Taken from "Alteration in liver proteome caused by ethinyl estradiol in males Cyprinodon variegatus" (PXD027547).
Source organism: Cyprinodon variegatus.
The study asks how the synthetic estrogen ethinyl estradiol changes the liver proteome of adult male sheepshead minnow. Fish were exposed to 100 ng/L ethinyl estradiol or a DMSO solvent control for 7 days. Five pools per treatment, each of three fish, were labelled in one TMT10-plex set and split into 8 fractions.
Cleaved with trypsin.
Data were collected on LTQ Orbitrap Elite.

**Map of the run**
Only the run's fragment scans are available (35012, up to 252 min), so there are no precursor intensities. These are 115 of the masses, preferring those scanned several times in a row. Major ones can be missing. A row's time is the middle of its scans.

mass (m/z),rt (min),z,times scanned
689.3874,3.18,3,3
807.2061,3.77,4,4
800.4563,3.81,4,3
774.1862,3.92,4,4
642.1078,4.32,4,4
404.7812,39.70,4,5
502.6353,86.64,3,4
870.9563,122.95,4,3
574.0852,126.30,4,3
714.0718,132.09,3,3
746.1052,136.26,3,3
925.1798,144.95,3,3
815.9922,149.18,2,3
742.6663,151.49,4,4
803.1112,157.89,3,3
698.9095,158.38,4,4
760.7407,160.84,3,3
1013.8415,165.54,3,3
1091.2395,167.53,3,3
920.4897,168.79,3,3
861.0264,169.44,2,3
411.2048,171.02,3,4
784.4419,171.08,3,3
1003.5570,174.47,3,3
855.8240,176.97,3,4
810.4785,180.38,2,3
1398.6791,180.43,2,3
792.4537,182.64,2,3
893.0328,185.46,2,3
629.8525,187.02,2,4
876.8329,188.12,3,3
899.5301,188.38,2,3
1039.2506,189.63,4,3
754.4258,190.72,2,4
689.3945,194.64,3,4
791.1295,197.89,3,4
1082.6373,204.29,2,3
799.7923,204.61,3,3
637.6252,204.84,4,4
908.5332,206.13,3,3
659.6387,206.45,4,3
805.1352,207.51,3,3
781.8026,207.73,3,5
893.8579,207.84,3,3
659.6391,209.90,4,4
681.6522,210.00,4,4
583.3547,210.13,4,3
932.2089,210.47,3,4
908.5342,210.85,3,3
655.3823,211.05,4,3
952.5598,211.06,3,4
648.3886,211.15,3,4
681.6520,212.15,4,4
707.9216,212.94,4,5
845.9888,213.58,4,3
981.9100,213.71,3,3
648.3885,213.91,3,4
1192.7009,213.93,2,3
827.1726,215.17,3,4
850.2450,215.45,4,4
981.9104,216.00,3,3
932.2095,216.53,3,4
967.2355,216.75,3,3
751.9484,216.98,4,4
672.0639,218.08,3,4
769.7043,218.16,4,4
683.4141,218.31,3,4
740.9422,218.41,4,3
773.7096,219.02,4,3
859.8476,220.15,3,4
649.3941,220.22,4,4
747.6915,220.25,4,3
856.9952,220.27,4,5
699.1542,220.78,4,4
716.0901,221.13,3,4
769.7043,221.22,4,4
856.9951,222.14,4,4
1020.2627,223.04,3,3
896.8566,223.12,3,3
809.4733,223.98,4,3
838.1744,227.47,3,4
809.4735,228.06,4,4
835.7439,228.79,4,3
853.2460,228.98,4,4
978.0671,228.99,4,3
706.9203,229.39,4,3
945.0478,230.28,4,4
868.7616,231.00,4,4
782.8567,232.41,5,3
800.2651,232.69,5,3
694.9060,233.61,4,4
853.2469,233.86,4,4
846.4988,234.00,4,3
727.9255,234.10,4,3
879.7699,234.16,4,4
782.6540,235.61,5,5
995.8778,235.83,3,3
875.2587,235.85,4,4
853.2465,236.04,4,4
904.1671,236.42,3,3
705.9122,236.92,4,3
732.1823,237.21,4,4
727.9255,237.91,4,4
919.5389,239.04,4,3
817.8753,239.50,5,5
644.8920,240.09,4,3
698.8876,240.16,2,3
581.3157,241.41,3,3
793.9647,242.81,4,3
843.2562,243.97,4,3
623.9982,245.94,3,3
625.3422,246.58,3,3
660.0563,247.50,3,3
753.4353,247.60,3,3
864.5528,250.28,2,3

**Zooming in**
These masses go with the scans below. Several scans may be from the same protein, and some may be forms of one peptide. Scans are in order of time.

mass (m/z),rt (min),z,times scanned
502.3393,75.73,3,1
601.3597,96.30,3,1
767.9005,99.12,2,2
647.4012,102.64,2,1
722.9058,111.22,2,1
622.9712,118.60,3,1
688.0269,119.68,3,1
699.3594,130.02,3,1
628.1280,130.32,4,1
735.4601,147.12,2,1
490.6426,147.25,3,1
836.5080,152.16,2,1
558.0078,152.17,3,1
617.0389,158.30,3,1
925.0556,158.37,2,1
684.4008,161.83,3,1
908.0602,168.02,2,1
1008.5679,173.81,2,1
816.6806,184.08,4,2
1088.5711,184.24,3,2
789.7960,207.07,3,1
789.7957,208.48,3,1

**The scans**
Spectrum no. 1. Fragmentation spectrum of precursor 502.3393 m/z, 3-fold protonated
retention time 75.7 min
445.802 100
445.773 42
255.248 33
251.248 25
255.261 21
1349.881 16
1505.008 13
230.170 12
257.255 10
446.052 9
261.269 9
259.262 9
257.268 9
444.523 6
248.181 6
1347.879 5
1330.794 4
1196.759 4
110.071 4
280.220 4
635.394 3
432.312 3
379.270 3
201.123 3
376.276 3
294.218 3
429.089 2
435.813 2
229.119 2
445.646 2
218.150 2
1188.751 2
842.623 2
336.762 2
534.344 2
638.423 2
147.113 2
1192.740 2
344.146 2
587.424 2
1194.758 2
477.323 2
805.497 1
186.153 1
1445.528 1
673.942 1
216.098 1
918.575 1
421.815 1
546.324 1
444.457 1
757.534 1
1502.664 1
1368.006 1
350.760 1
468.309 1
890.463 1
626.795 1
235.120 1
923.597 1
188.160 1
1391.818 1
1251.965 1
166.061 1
Interpreted peaks:
y1+ +K(+229.16): 376.276
y2+ +T: 477.323
y3+ +G: 534.344
y4+ +T: 635.394
y6+ +GL: 805.497
y7+ +L: 918.575
b1+ +(+229.16)-K(+229.16): 587.424
b1++: 294.218
b2++ +L: 350.760
b3+ +G: 757.534
b3++: 379.270
b4++ +L: 435.813
precursor+: 1505.008
whole tag: 230.170
Suggested sequence: (+229.16)-K(+229.16)LGLTGTK(+229.16) - probable

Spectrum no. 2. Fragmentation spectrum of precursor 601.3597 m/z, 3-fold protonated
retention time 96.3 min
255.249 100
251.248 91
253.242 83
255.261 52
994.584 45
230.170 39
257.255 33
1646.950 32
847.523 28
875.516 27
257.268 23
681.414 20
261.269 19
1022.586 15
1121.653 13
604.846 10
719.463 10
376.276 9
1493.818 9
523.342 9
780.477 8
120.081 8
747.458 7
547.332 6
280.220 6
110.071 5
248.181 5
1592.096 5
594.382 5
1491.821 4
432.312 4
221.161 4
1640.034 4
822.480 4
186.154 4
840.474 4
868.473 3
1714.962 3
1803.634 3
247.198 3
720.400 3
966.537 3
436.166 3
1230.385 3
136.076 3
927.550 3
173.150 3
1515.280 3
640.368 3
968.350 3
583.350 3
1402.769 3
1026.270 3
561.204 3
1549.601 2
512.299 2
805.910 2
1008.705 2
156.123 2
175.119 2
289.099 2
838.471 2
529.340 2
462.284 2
Interpreted peaks:
y1+ +K(+229.16): 376.276
y2+ +F: 523.342
y3+ +A: 594.382
y4+ +S: 681.414
y5+ +V: 780.477
y6+ +F: 927.550
b2+ +(+229.16)-K(+229.16)C(+57.02): 747.458
b3+ +Q: 875.516
b4+ +F: 1022.586
b5+ +V: 1121.653
b6++ +S: 604.846
b7++ +A: 640.368
a2+: 719.463
a3+: 847.523
a4+: 994.584
internal-C(+57.02)QF: 436.166
immonium F: 120.081
whole tag: 230.170
Suggested sequence: (+229.16)-K(+229.16)C(+57.02)QFVSAFK(+229.16) - secure

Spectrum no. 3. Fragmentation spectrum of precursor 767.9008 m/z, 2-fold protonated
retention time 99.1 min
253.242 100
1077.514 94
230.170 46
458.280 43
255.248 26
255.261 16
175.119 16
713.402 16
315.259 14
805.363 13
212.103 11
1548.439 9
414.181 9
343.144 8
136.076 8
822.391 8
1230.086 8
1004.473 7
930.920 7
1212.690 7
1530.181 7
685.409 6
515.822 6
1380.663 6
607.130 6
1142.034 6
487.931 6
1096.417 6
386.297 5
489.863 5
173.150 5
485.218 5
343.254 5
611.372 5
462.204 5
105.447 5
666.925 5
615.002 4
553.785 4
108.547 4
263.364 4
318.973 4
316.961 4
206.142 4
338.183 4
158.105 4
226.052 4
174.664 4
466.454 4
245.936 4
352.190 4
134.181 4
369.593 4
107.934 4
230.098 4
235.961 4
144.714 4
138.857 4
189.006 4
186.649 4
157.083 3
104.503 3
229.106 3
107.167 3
Interpreted peaks:
y1+ +R: 175.119
y2+ +Y: 338.183
y8+: 822.391
y11+ +PSA: 1077.514
b1+ +(+229.16)-L: 343.254
b2+ +D: 458.280
b5+ +PSA: 713.402
y8-NH3+: 805.363
a1+: 315.259
a5+: 685.409
internal-PGG: 212.103
internal-PGGM: 343.144
internal-PGGMA: 414.181
internal-PGGMAA: 485.218
immonium Y: 136.076
whole tag: 230.170
Suggested sequence: (+229.16)-LDPSAPGGMAAYR - probable

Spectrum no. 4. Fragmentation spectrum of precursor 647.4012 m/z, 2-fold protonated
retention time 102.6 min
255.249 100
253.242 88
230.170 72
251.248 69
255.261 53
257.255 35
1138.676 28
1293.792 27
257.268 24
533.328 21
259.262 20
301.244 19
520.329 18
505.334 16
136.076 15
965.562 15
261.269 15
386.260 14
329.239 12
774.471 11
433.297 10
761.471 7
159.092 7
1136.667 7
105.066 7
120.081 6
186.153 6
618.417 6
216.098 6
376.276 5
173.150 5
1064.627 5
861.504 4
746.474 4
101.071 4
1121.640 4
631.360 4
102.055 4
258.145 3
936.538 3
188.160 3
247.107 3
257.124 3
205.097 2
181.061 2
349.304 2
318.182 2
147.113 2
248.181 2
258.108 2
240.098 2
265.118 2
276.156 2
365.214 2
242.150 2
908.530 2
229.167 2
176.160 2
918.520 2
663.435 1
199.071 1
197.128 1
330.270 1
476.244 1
Interpreted peaks:
y1+ +K(+229.16): 376.276
y2+ +G: 433.297
y3+ +S: 520.329
y5+ +LQ: 761.471
y7+ +GF: 965.562
b1+ +(+229.16)-V: 329.239
b2+ +G: 386.260
b3+ +F: 533.328
b5+ +LQ: 774.471
b6+ +S: 861.504
b7+ +G: 918.520
y4-NH3+: 631.360
a1+: 301.244
a3+: 505.334
a5+: 746.474
precursor+: 1293.792
immonium Q: 101.071
immonium F: 120.081
whole tag: 230.170
Suggested sequence: (+229.16)-VGFLQSGK(+229.16) - secure

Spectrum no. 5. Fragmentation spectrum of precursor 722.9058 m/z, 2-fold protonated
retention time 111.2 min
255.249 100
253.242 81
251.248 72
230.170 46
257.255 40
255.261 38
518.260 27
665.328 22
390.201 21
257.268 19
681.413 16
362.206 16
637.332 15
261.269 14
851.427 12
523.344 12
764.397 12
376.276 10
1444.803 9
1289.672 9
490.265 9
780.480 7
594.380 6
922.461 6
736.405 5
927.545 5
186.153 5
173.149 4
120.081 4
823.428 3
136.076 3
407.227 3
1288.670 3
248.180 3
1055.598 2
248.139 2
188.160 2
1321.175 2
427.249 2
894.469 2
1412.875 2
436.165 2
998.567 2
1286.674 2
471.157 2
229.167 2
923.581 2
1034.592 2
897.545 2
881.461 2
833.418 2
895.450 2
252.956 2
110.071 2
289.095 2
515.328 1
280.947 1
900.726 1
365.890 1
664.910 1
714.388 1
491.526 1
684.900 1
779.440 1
Relative to scan 2, this peptide measures about 357.26 Da lighter. The peaks in common include scan 2's y1+, y2+, y3+, y4+, y5+ and y6+. Moved by the same mass: that scan's b2+ to 390.201 (b1+ here), b3+ to 518.260 (b2+ here), b4+ to 665.328 (b3+ here), b5+ to 764.397 (b4+ here).
Interpreted peaks:
y1+ +K(+229.16): 376.276
y2+ +F: 523.344
y3+ +A: 594.380
y4+ +S: 681.413
y5+ +V: 780.480
y6+ +F: 927.545
y7+ +Q: 1055.598
b1+ +(+229.16)-C(+57.02): 390.201
b2+ +Q: 518.260
b3+ +F: 665.328
b4+ +V: 764.397
b5+ +S: 851.427
b6+ +A: 922.461
b5-H2O+: 833.418
a1+: 362.206
a2+: 490.265
a3+: 637.332
a4+: 736.405
a5+: 823.428
a6+: 894.469
precursor-NH3++: 714.388
precursor+: 1444.803
immonium F: 120.081
whole tag: 230.170
Suggested sequence: (+229.16)-C(+57.02)QFVSAFK(+229.16) - secure

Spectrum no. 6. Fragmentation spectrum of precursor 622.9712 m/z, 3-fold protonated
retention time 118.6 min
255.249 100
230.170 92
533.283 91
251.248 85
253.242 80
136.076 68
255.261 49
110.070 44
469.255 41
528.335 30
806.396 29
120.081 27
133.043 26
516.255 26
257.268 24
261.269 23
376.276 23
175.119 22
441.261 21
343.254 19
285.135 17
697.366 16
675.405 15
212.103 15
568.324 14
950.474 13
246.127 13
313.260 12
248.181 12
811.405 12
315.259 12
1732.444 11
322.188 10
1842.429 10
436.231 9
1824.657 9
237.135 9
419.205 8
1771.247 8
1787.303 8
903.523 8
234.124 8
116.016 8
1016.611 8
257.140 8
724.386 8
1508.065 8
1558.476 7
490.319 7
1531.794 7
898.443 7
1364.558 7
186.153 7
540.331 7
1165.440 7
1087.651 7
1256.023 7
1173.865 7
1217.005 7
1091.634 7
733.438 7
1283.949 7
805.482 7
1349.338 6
Interpreted peaks:
y1+ +R: 175.119
y2+ +F: 322.188
y3+ +N: 436.231
y4+ +P: 533.283
y6+ +C(+57.02)I: 806.396
b4+: 469.255
b5+ +V: 568.324
b6+ +E: 697.366
b7+ +N: 811.405
b8+ +S: 898.443
y3-NH3+: 419.205
y4-NH3+: 516.255
a4+: 441.261
a5+: 540.331
immonium H: 110.070
immonium F: 120.081
immonium C(cam): 133.043
immonium Y: 136.076
Suggested sequence: ALFHVENSYC(+57.02)IPNFR - secure

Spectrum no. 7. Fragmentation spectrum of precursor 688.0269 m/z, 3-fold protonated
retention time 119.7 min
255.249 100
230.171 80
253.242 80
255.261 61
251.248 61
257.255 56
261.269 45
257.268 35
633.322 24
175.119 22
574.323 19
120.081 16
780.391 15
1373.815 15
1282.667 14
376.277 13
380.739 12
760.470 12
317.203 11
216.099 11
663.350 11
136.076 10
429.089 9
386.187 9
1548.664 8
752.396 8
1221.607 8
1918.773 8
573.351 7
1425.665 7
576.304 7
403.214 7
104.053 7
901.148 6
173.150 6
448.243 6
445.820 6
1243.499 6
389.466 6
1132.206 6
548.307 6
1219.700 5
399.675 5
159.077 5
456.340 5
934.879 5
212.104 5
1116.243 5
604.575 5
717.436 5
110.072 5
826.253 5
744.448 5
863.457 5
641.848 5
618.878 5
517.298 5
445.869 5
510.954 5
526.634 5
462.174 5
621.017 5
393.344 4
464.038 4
Interpreted peaks:
y1+ +R: 175.119
y3+ +PM: 403.214
y4+ +K(+229.16): 760.470
y4++: 380.739
y8++: 641.848
b1+ +(+229.16)-S: 317.203
b2+ +M: 448.243
b3+ +Q: 576.304
b4+ +G: 633.322
b5+ +F: 780.391
y3-NH3+: 386.187
a3+: 548.307
a5+: 752.396
immonium M: 104.053
immonium F: 120.081
immonium Y: 136.076
whole tag: 230.171
Suggested sequence: (+229.16)-SMQGFPFYDK(+229.16)PMR - secure

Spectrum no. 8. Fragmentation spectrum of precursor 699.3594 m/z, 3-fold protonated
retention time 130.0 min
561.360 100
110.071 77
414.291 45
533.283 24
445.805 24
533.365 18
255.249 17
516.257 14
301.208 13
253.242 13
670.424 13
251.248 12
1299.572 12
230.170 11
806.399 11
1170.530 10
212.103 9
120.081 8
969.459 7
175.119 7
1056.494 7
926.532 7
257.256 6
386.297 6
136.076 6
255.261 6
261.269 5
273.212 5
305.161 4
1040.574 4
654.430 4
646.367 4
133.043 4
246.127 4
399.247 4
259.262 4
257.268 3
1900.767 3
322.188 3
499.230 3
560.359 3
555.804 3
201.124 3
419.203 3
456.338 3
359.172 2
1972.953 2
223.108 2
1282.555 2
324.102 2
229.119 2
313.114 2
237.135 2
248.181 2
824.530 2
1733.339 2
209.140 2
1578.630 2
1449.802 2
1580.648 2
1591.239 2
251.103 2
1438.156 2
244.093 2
Relative to scan 6, this peptide measures about 229.16 Da heavier. Recurring here: that scan's y1+, y2+, y4+ and y6+. Shifted by that mass: that scan's b6+ to 926.532, b7+ to 1040.574.
Interpreted peaks:
y1+ +R: 175.119
y2+ +F: 322.188
y4+ +PN: 533.283
y5+ +I: 646.367
y6+ +C(+57.02): 806.399
y7+ +Y: 969.459
y8+ +S: 1056.494
y9+ +N: 1170.530
y10+ +E: 1299.572
b1+ +(+229.16)-A: 301.208
b2+ +L: 414.291
b3+ +F: 561.360
b5++ +HV: 399.247
b6+ +E: 926.532
b7+ +N: 1040.574
y2-NH3+: 305.161
y3-NH3+: 419.203
y4-NH3+: 516.257
y10-NH3+: 1282.555
a1+: 273.212
a2+: 386.297
a3+: 533.365
internal-VE-CO: 201.124
internal-HV-CO: 209.140
internal-PN: 212.103
internal-SY-CO: 223.108
internal-VE: 229.119
internal-HV: 237.135
internal-EN: 244.093
internal-SY: 251.103
internal-YC(+57.02): 324.102
internal-PNF: 359.172
immonium H: 110.071
immonium F: 120.081
immonium C(cam): 133.043
immonium Y: 136.076
whole tag: 230.170
Suggested sequence: (+229.16)-ALFHVENSYC(+57.02)IPNFR - secure

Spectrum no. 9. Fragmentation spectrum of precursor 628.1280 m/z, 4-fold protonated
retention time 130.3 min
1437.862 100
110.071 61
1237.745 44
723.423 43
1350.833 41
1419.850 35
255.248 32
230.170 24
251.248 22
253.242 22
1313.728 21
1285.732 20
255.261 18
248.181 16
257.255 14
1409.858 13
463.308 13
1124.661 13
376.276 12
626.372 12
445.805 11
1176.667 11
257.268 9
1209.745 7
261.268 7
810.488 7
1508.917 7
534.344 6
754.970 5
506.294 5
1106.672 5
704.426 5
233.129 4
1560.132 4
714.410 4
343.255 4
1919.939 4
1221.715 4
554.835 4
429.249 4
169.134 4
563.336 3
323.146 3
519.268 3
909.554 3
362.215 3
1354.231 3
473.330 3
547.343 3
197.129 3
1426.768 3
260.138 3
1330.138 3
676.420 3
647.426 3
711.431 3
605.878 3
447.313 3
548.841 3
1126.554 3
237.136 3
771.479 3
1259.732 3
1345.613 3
Interpreted peaks:
y1+ +K(+229.16): 376.276
y2+ +S: 463.308
y3+ +Y: 626.372
y4+ +P: 723.423
y4++: 362.215
b7++: 506.294
b8+ +I: 1124.661
b9+ +L: 1237.745
b10+ +L: 1350.833
b11+ +S: 1437.862
b11-H2O+: 1419.850
a3+: 473.330
a9+: 1209.745
a11+: 1409.858
internal-VH: 237.136
immonium H: 110.071
whole tag: 230.170
Suggested sequence: (+229.16)-TAVRPQEILLSVHIPYSK(+229.16) - secure

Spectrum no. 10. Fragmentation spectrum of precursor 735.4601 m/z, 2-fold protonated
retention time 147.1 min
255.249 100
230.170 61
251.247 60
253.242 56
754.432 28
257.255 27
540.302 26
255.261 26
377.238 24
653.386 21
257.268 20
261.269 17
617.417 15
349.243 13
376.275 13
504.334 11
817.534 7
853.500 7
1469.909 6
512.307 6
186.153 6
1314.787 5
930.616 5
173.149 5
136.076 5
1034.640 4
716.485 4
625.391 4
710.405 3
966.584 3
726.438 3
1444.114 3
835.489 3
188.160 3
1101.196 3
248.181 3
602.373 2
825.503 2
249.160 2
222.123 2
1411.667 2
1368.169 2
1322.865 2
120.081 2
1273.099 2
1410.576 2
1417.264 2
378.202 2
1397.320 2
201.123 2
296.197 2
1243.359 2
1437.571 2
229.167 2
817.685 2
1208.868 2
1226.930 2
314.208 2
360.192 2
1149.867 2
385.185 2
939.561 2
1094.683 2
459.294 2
Interpreted peaks:
y1+ +K(+229.16): 376.275
y2+ +Q: 504.334
y3+ +L: 617.417
y4+ +V: 716.485
y5+ +T: 817.534
y6+ +L: 930.616
b1+ +(+229.16)-F: 377.238
b2+ +Y: 540.302
b3+ +L: 653.386
b4+ +T: 754.432
b5+ +V: 853.500
b6+ +L: 966.584
b5-H2O+: 835.489
a1+: 349.243
a2+: 512.307
a3+: 625.391
a4+: 726.438
a5+: 825.503
precursor+: 1469.909
internal-LTV-H2O: 296.197
internal-LTV: 314.208
internal-YLT-H2O: 360.192
internal-YLT: 378.202
immonium F: 120.081
immonium Y: 136.076
whole tag: 230.170
Suggested sequence: (+229.16)-FYLTVLQK(+229.16) - secure

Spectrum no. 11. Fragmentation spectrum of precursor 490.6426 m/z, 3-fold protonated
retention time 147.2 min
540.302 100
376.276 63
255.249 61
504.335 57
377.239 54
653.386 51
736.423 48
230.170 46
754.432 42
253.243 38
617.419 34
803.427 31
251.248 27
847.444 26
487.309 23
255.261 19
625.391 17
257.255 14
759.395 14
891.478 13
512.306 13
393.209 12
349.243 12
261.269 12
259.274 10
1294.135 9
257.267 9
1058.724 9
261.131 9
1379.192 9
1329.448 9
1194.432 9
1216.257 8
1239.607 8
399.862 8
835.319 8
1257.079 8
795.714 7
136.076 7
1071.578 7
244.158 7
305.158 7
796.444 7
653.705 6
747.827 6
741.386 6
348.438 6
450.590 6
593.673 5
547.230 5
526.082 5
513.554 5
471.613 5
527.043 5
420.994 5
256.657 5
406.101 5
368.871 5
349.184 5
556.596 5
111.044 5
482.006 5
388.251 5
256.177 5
The same neutral mass as scan 10, in a different charge state and at about the same time. Shared peaks include that scan's b1+, b2+, b3+, b4+, y1+, y2+ and y3+.
Interpreted peaks:
y1+ +K(+229.16): 376.276
y2+ +Q: 504.335
y3+ +L: 617.419
b1+ +(+229.16)-F: 377.239
b2+ +Y: 540.302
b3+ +L: 653.386
b4+ +T: 754.432
y2-NH3+: 487.309
y2-NH3++: 244.158
b4-H2O+: 736.423
a1+: 349.243
a2+: 512.306
a3+: 625.391
immonium Y: 136.076
whole tag: 230.170
Suggested sequence: (+229.16)-FYLTVLQK(+229.16) - secure

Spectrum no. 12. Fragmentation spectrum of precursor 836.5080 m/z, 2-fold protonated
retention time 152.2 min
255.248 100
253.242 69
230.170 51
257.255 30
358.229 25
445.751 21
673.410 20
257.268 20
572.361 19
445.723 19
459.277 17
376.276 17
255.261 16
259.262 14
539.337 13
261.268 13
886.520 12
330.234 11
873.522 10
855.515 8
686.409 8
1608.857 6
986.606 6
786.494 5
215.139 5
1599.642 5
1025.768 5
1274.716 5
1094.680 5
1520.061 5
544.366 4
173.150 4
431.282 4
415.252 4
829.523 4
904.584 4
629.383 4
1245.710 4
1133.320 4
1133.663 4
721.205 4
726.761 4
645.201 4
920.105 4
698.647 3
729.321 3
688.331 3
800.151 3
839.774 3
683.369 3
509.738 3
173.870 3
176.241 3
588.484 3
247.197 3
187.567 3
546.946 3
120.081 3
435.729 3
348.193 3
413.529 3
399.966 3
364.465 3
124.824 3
Interpreted peaks:
y1+ +K(+229.16): 376.276
y2+ +Y: 539.337
y3+ +F: 686.409
y5+ +SL: 886.520
b1+ +(+229.16)-Q: 358.229
b2+ +T: 459.277
b3+ +L: 572.361
b4+ +T: 673.410
b5+ +L: 786.494
b6+ +S: 873.522
b7+ +L: 986.606
b8+ +F: 1133.663
b6-H2O+: 855.515
a1+: 330.234
a2+: 431.282
a3+: 544.366
internal-SLF: 348.193
internal-LTLS: 415.252
immonium F: 120.081
whole tag: 230.170
Suggested sequence: (+229.16)-QTLTLSLFYK(+229.16) - secure

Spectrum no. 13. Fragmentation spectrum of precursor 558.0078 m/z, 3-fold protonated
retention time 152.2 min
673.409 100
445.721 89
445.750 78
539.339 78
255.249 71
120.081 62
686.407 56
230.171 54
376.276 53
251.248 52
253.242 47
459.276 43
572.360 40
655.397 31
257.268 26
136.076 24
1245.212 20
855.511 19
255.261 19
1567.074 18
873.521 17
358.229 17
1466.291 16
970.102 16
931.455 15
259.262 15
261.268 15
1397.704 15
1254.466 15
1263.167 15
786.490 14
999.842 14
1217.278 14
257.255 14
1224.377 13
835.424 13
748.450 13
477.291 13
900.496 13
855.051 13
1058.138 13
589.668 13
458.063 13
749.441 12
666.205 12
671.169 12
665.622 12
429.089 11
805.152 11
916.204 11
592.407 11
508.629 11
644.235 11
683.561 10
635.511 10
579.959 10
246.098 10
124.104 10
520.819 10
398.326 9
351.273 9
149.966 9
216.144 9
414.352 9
The same neutral mass as scan 12, at another charge and at about the same time. The peaks in common include that scan's b2+, b3+, b4+, b5+, b6+, y1+, y2+ and y3+.
Interpreted peaks:
y1+ +K(+229.16): 376.276
y2+ +Y: 539.339
y3+ +F: 686.407
b1+ +(+229.16)-Q: 358.229
b2+ +T: 459.276
b3+ +L: 572.360
b4+ +T: 673.409
b5+ +L: 786.490
b6+ +S: 873.521
b4-H2O+: 655.397
b6-H2O+: 855.511
immonium F: 120.081
immonium Y: 136.076
whole tag: 230.171
Suggested sequence: (+229.16)-QTLTLSLFYK(+229.16) - secure

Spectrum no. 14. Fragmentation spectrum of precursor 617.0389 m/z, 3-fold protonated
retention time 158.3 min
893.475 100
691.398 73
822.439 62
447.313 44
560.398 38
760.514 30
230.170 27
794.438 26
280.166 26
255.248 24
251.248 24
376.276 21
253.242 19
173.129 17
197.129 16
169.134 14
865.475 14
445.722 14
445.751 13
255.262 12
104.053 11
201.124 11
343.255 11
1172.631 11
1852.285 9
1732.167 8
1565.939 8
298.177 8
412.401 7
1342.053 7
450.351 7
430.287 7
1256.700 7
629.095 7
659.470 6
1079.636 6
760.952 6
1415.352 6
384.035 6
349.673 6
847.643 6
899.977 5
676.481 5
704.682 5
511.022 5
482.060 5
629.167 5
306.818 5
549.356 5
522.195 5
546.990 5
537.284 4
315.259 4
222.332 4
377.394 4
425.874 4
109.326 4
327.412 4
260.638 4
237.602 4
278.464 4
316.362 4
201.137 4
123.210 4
Interpreted peaks:
y1+ +K(+229.16): 376.276
y2+ +A: 447.313
y3+ +L: 560.398
y4+ +V: 659.470
y5+ +T: 760.514
b1+ +(+229.16)-L: 343.255
b2+ +S: 430.287
b5+ +FGG: 691.398
b6+ +M: 822.439
b7+ +A: 893.475
b10-H2O+: 1172.631
a1+: 315.259
a3+: 549.356
a6+: 794.438
internal-PV-CO: 169.134
internal-VT-CO: 173.129
internal-PV: 197.129
internal-VT: 201.124
internal-PVT-H2O: 280.166
internal-PVT: 298.177
immonium M: 104.053
whole tag: 230.170
Suggested sequence: (+229.16)-LSFGGMAPVTVLAK(+229.16) - secure

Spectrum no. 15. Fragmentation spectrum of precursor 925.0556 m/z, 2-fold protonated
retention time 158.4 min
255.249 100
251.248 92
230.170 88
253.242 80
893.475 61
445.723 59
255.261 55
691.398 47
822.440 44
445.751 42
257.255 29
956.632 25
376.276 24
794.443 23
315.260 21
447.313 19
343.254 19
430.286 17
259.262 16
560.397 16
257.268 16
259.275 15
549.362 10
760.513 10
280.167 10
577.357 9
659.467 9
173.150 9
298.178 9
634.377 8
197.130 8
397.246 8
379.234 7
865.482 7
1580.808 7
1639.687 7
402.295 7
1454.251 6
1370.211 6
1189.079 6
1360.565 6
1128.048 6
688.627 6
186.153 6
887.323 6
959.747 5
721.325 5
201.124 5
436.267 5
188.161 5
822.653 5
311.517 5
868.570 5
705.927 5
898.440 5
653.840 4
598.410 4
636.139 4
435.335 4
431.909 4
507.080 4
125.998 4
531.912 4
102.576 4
Same neutral mass as scan 14, at another charge and at about the same time. Recurring here: scan 14's b5+, b6+, b7+, y1+, y2+, y3+, y4+ and y5+.
Interpreted peaks:
y1+ +K(+229.16): 376.276
y2+ +A: 447.313
y3+ +L: 560.397
y4+ +V: 659.467
y5+ +T: 760.513
y7+ +PV: 956.632
b1+ +(+229.16)-L: 343.254
b2+ +S: 430.286
b3+ +F: 577.357
b4+ +G: 634.377
b5+ +G: 691.398
b6+ +M: 822.440
b7+ +A: 893.475
a1+: 315.260
a2+: 402.295
a3+: 549.362
a6+: 794.443
a7+: 865.482
internal-PVT-H2O: 280.167
internal-PVT: 298.178
internal-PVTV: 397.246
whole tag: 230.170
Suggested sequence: (+229.16)-LSFGGMAPVTVLAK(+229.16) - secure

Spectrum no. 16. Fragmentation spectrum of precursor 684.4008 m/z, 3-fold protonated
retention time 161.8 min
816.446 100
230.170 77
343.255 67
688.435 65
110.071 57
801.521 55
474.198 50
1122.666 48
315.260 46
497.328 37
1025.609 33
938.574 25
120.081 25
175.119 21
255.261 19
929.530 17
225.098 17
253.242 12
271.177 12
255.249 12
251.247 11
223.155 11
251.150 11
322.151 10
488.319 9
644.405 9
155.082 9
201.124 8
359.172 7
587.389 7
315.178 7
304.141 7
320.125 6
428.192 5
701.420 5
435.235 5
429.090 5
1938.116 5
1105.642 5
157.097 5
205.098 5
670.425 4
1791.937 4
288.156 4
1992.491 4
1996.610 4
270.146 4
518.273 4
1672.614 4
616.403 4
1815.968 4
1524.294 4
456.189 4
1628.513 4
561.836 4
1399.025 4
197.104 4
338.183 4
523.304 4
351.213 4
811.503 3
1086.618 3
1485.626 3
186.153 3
Interpreted peaks:
y1+ +R: 175.119
y4+ +SLL: 488.319
y5+ +V: 587.389
y6+ +T: 688.435
y7+ +L: 801.521
y8+ +H: 938.574
y9+ +S: 1025.609
y10+ +P: 1122.666
y10++: 561.836
b1+ +(+229.16)-I: 343.255
b3+ +PG: 497.328
b5+ +FG: 701.420
b6+ +D: 816.446
b7+ +I: 929.530
y2-NH3+: 271.177
y6-H2O+: 670.425
y10-NH3+: 1105.642
a1+: 315.260
internal-PG: 155.082
internal-SH-CO: 197.104
internal-TV: 201.124
internal-GF: 205.098
internal-HL-CO: 223.155
internal-SH: 225.098
internal-HL: 251.150
internal-TVS-H2O: 270.146
internal-TVS: 288.156
internal-PSH-H2O: 304.141
internal-FGD: 320.125
internal-PSH: 322.151
internal-SHL: 338.183
internal-PGFG: 359.172
internal-IPSH: 435.235
internal-PGFGD: 474.198
immonium H: 110.071
immonium F: 120.081
whole tag: 230.170
Suggested sequence: (+229.16)-IPGFGDIPSHLTVSLLR - secure

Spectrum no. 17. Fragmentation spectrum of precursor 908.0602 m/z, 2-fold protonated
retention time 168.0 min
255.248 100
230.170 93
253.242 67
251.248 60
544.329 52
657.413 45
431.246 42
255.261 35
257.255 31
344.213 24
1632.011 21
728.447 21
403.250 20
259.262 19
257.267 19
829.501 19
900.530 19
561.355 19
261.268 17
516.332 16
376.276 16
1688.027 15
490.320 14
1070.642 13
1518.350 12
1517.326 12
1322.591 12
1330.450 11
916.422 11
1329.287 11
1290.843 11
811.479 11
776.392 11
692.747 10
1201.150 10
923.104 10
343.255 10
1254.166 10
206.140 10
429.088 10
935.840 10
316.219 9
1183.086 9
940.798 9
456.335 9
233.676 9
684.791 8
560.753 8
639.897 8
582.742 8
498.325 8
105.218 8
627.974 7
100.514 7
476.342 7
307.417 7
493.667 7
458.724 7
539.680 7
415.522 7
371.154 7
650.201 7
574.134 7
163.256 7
Interpreted peaks:
y1+ +K(+229.16): 376.276
y2+ +N: 490.320
y3+ +A: 561.355
b1+ +(+229.16)-N: 344.213
b2+ +S: 431.246
b3+ +L: 544.329
b4+ +L: 657.413
b5+ +A: 728.447
b6+ +T: 829.501
b7+ +A: 900.530
b9+ +VA: 1070.642
b6-H2O+: 811.479
a1+: 316.219
a2+: 403.250
a3+: 516.332
whole tag: 230.170
Suggested sequence: (+229.16)-NSLLATAVALAANK(+229.16) - secure

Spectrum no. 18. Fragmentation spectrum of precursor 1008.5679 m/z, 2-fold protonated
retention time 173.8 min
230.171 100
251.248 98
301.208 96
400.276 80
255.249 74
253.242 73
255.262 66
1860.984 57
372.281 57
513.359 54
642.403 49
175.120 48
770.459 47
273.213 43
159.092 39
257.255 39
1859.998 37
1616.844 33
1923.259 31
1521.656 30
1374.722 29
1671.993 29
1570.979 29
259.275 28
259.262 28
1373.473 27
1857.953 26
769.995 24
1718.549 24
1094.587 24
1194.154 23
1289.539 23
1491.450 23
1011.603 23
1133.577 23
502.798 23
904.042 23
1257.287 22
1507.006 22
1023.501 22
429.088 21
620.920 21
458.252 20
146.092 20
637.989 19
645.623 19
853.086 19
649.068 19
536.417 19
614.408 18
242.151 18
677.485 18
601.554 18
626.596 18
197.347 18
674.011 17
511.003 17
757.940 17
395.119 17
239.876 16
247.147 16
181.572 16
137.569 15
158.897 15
Interpreted peaks:
y1+ +R: 175.120
y9+: 1133.577
y11+ +QL: 1374.722
y13+ +LE: 1616.844
b1+ +(+229.16)-A: 301.208
b2+ +V: 400.276
b3+ +L: 513.359
b4+ +E: 642.403
b5+ +Q: 770.459
b7+ +LQ: 1011.603
a1+: 273.213
a2+: 372.281
a4+: 614.408
immonium W: 159.092
whole tag: 230.171
Suggested sequence: (+229.16)-AVLEQLQWFAGQQIR - secure

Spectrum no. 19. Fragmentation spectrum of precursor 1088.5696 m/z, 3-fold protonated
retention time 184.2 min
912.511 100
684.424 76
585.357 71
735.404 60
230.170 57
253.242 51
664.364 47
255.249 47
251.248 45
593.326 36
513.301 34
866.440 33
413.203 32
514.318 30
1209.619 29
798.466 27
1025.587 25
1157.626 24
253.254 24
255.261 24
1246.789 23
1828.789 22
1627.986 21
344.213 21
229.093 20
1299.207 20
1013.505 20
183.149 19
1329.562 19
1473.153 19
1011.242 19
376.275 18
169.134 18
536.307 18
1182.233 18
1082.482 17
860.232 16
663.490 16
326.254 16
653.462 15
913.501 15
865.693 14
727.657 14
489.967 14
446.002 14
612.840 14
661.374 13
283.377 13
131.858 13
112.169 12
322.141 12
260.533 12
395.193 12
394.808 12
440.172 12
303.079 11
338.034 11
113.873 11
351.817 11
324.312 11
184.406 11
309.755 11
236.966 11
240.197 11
Interpreted peaks:
y1+ +K(+229.16): 376.275
y2+ +C(+57.02): 536.307
y3+ +G: 593.326
y4+ +A: 664.364
y5+ +A: 735.404
y6+ +M: 866.440
y7+ +F: 1013.505
y9+ +PV: 1209.619
b1+ +(+229.16)-N: 344.213
b3+ +VA: 514.318
b4+ +A: 585.357
b5+ +V: 684.424
b7+ +GG: 798.466
b8+ +N: 912.511
b9+ +I: 1025.587
internal-GGN: 229.093
internal-PISD: 413.203
whole tag: 230.170
Suggested sequence: (+229.16)-NVAAVGGNIMTASPISDLNPVFMAAGC(+57.02)K(+229.16) - secure

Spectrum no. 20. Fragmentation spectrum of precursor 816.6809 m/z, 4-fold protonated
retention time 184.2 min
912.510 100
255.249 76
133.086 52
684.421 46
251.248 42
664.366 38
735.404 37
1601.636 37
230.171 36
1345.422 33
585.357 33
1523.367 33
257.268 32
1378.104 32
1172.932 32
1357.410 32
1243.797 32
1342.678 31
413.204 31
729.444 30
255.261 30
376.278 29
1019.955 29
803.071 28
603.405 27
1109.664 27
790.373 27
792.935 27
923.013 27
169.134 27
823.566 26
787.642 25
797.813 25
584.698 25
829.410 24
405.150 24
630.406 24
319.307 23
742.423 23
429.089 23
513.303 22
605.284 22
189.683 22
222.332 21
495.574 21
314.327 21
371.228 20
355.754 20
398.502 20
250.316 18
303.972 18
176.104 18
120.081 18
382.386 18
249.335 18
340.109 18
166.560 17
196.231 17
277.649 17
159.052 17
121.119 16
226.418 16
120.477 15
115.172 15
The same neutral mass as scan 19, in a different charge state and at about the same time. Shared peaks include scan 19's b4+, b5+, b8+, y1+, y4+ and y5+.
Interpreted peaks:
y1+ +K(+229.16): 376.278
y4+ +AGC(+57.02): 664.366
y5+ +A: 735.404
b4+: 585.357
b5+ +V: 684.421
b8+ +GGN: 912.510
immonium F: 120.081
whole tag: 230.171
Suggested sequence: (+229.16)-NVAAVGGNIMTASPISDLNPVFMAAGC(+57.02)K(+229.16) - uncertain

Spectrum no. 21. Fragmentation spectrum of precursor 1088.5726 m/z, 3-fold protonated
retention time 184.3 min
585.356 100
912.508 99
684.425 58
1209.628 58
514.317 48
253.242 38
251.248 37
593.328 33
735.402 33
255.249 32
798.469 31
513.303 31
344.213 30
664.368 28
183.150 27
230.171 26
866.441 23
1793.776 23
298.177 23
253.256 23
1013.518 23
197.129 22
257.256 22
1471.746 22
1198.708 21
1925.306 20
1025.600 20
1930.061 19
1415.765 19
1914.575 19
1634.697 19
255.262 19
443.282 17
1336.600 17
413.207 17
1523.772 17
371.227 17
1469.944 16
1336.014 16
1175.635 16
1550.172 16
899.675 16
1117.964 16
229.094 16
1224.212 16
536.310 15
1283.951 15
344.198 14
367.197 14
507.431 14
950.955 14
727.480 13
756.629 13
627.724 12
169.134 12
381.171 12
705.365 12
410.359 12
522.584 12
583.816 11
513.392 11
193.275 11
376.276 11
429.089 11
The same precursor as scan 19 and at about the same time. Shared peaks include scan 19's y1+, y2+, y3+, y4+, y5+, y6+, y7+ and y9+.
Interpreted peaks:
y1+ +K(+229.16): 376.276
y2+ +C(+57.02): 536.310
y3+ +G: 593.328
y4+ +A: 664.368
y5+ +A: 735.402
y6+ +M: 866.441
y7+ +F: 1013.518
y9+ +PV: 1209.628
b1+ +(+229.16)-N: 344.213
b2+ +V: 443.282
b3+ +A: 514.317
b4+ +A: 585.356
b5+ +V: 684.425
b7+ +GG: 798.469
b8+ +N: 912.508
b9+ +I: 1025.600
b13+: 1415.765
internal-PV-CO: 169.134
internal-PV: 197.129
internal-GGN: 229.094
internal-SPI: 298.177
internal-PVF: 344.198
whole tag: 230.171
Suggested sequence: (+229.16)-NVAAVGGNIMTASPISDLNPVFMAAGC(+57.02)K(+229.16) - secure

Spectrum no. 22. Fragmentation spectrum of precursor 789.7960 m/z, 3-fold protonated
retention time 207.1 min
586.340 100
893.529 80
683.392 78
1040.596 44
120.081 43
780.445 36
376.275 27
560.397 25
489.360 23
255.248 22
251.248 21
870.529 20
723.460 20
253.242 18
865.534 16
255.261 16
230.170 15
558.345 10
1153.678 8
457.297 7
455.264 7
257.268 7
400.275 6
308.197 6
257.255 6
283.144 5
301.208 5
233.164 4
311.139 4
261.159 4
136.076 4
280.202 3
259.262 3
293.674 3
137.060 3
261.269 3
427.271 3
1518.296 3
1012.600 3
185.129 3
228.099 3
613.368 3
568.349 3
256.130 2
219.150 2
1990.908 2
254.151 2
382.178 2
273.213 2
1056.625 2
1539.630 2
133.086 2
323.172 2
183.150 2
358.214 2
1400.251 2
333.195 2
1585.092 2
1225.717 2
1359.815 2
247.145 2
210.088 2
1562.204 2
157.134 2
Interpreted peaks:
y1+ +K(+229.16): 376.275
y2+ +I: 489.360
y3+ +A: 560.397
y4+ +Y: 723.460
y5+ +F: 870.529
y7+ +SV: 1056.625
b1+ +(+229.16)-A: 301.208
b2+ +V: 400.275
b3+ +G: 457.297
b4+ +E: 586.340
b5+ +P: 683.392
b6+ +P: 780.445
b7+ +L: 893.529
b8+ +F: 1040.596
b9+ +L: 1153.678
a1+: 273.213
a4+: 558.345
a7+: 865.534
a8+: 1012.600
internal-LA-CO: 157.134
internal-LA: 185.129
internal-VF-CO: 219.150
internal-LF-CO: 233.164
internal-VF: 247.145
internal-LF: 261.159
internal-FY-CO: 283.144
internal-PPL: 308.197
internal-FY: 311.139
internal-PLF: 358.214
internal-FYA: 382.178
internal-PPLF: 455.264
internal-PPLFL: 568.349
immonium F: 120.081
immonium Y: 136.076
whole tag: 230.170
Suggested sequence: (+229.16)-AVGEPPLFLASSVFYAIK(+229.16) - secure

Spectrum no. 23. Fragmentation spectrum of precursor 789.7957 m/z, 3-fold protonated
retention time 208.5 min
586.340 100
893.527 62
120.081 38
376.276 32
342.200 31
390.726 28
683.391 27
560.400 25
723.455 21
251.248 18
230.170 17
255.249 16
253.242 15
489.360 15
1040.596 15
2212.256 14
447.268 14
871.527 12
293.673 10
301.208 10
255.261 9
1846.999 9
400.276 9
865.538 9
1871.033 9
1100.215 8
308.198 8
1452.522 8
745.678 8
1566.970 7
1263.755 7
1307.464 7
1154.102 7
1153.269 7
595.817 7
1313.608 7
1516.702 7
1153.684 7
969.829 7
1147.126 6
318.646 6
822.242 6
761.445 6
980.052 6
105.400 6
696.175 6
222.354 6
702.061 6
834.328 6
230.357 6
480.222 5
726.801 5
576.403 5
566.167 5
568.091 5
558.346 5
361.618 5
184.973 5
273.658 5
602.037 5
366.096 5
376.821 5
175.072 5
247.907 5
The same precursor as scan 22. The peaks in common include that scan's b5+, b7+, b8+, b9+, y1+, y2+, y3+ and y4+.
Interpreted peaks:
y1+ +K(+229.16): 376.276
y2+ +I: 489.360
y3+ +A: 560.400
y4+ +Y: 723.455
b1+ +(+229.16)-A: 301.208
b2+ +V: 400.276
b4+ +GE: 586.340
b5+ +P: 683.391
b7+ +PL: 893.527
b8+ +F: 1040.596
b9+ +L: 1153.684
a4+: 558.346
a7+: 865.538
internal-SS: 175.072
internal-PPL: 308.198
immonium F: 120.081
whole tag: 230.170
Suggested sequence: (+229.16)-AVGEPPLFLASSVFYAIK(+229.16) - secure

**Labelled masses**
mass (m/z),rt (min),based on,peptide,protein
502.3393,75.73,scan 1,(+229.16)-K(+229.16)LGLTGTK(+229.16),Xanthine dehydrogenase/oxidase (A0A3Q2CXN6)
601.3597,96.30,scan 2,(+229.16)-K(+229.16)C(+57.02)QFVSAFK(+229.16),Xanthine dehydrogenase/oxidase (A0A3Q2CXN6)
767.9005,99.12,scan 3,(+229.16)-LDPSAPGGMAAYR,Xanthine dehydrogenase/oxidase (A0A3Q2CXN6)
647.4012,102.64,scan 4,(+229.16)-VGFLQSGK(+229.16),Xanthine dehydrogenase/oxidase (A0A3Q2CXN6)
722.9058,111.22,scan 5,(+229.16)-C(+57.02)QFVSAFK(+229.16),Xanthine dehydrogenase/oxidase (A0A3Q2CXN6)
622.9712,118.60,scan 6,ALFHVENSYC(+57.02)IPNFR,Xanthine dehydrogenase/oxidase (A0A3Q2CXN6)
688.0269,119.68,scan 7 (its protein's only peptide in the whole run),(+229.16)-SMQGFPFYDK(+229.16)PMR,U1 small nuclear ribonucleoprotein A (A0A3Q2DPM3) (rests on one peptide)
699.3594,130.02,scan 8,(+229.16)-ALFHVENSYC(+57.02)IPNFR,Xanthine dehydrogenase/oxidase (A0A3Q2CXN6)
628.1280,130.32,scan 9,(+229.16)-TAVRPQEILLSVHIPYSK(+229.16),Xanthine dehydrogenase/oxidase (A0A3Q2CXN6)
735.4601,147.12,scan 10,(+229.16)-FYLTVLQK(+229.16),Xanthine dehydrogenase/oxidase (A0A3Q2CXN6)
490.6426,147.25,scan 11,(+229.16)-FYLTVLQK(+229.16),Xanthine dehydrogenase/oxidase (A0A3Q2CXN6)
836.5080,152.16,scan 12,(+229.16)-QTLTLSLFYK(+229.16),Xanthine dehydrogenase/oxidase (A0A3Q2CXN6)
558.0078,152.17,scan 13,(+229.16)-QTLTLSLFYK(+229.16),Xanthine dehydrogenase/oxidase (A0A3Q2CXN6)
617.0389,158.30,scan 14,(+229.16)-LSFGGMAPVTVLAK(+229.16),Xanthine dehydrogenase/oxidase (A0A3Q2CXN6)
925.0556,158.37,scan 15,(+229.16)-LSFGGMAPVTVLAK(+229.16),Xanthine dehydrogenase/oxidase (A0A3Q2CXN6)
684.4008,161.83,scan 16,(+229.16)-IPGFGDIPSHLTVSLLR,Xanthine dehydrogenase/oxidase (A0A3Q2CXN6)
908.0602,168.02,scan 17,(+229.16)-NSLLATAVALAANK(+229.16),Xanthine dehydrogenase/oxidase (A0A3Q2CXN6)
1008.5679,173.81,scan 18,(+229.16)-AVLEQLQWFAGQQIR,Xanthine dehydrogenase/oxidase (A0A3Q2CXN6)
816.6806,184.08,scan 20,(+229.16)-NVAAVGGNIMTASPISDLNPVFMAAGC(+57.02)K(+229.16) (uncertain),"Xanthine dehydrogenase/oxidase (A0A3Q2CXN6), if the peptide is right"
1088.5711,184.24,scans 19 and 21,(+229.16)-NVAAVGGNIMTASPISDLNPVFMAAGC(+57.02)K(+229.16),Xanthine dehydrogenase/oxidase (A0A3Q2CXN6)
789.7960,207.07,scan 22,(+229.16)-AVGEPPLFLASSVFYAIK(+229.16),Xanthine dehydrogenase/oxidase (A0A3Q2CXN6)
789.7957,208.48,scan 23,(+229.16)-AVGEPPLFLASSVFYAIK(+229.16),Xanthine dehydrogenase/oxidase (A0A3Q2CXN6)

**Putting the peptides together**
- Scans 1, 2, 3, 4, 5, 6, 8, 9, 10, 11, 12, 13, 14, 15, 16, 17, 18, 19, 21, 22 and 23: 15 peptides of Xanthine dehydrogenase/oxidase (A0A3Q2CXN6). These scans cover residues 44-51, 347-389, 414-440, 472-485, 514-544, 822-835, 865-872, 898-912, 1246-1262 and 1275-1292 of its 1346 residues. Scan 20 may belong here too.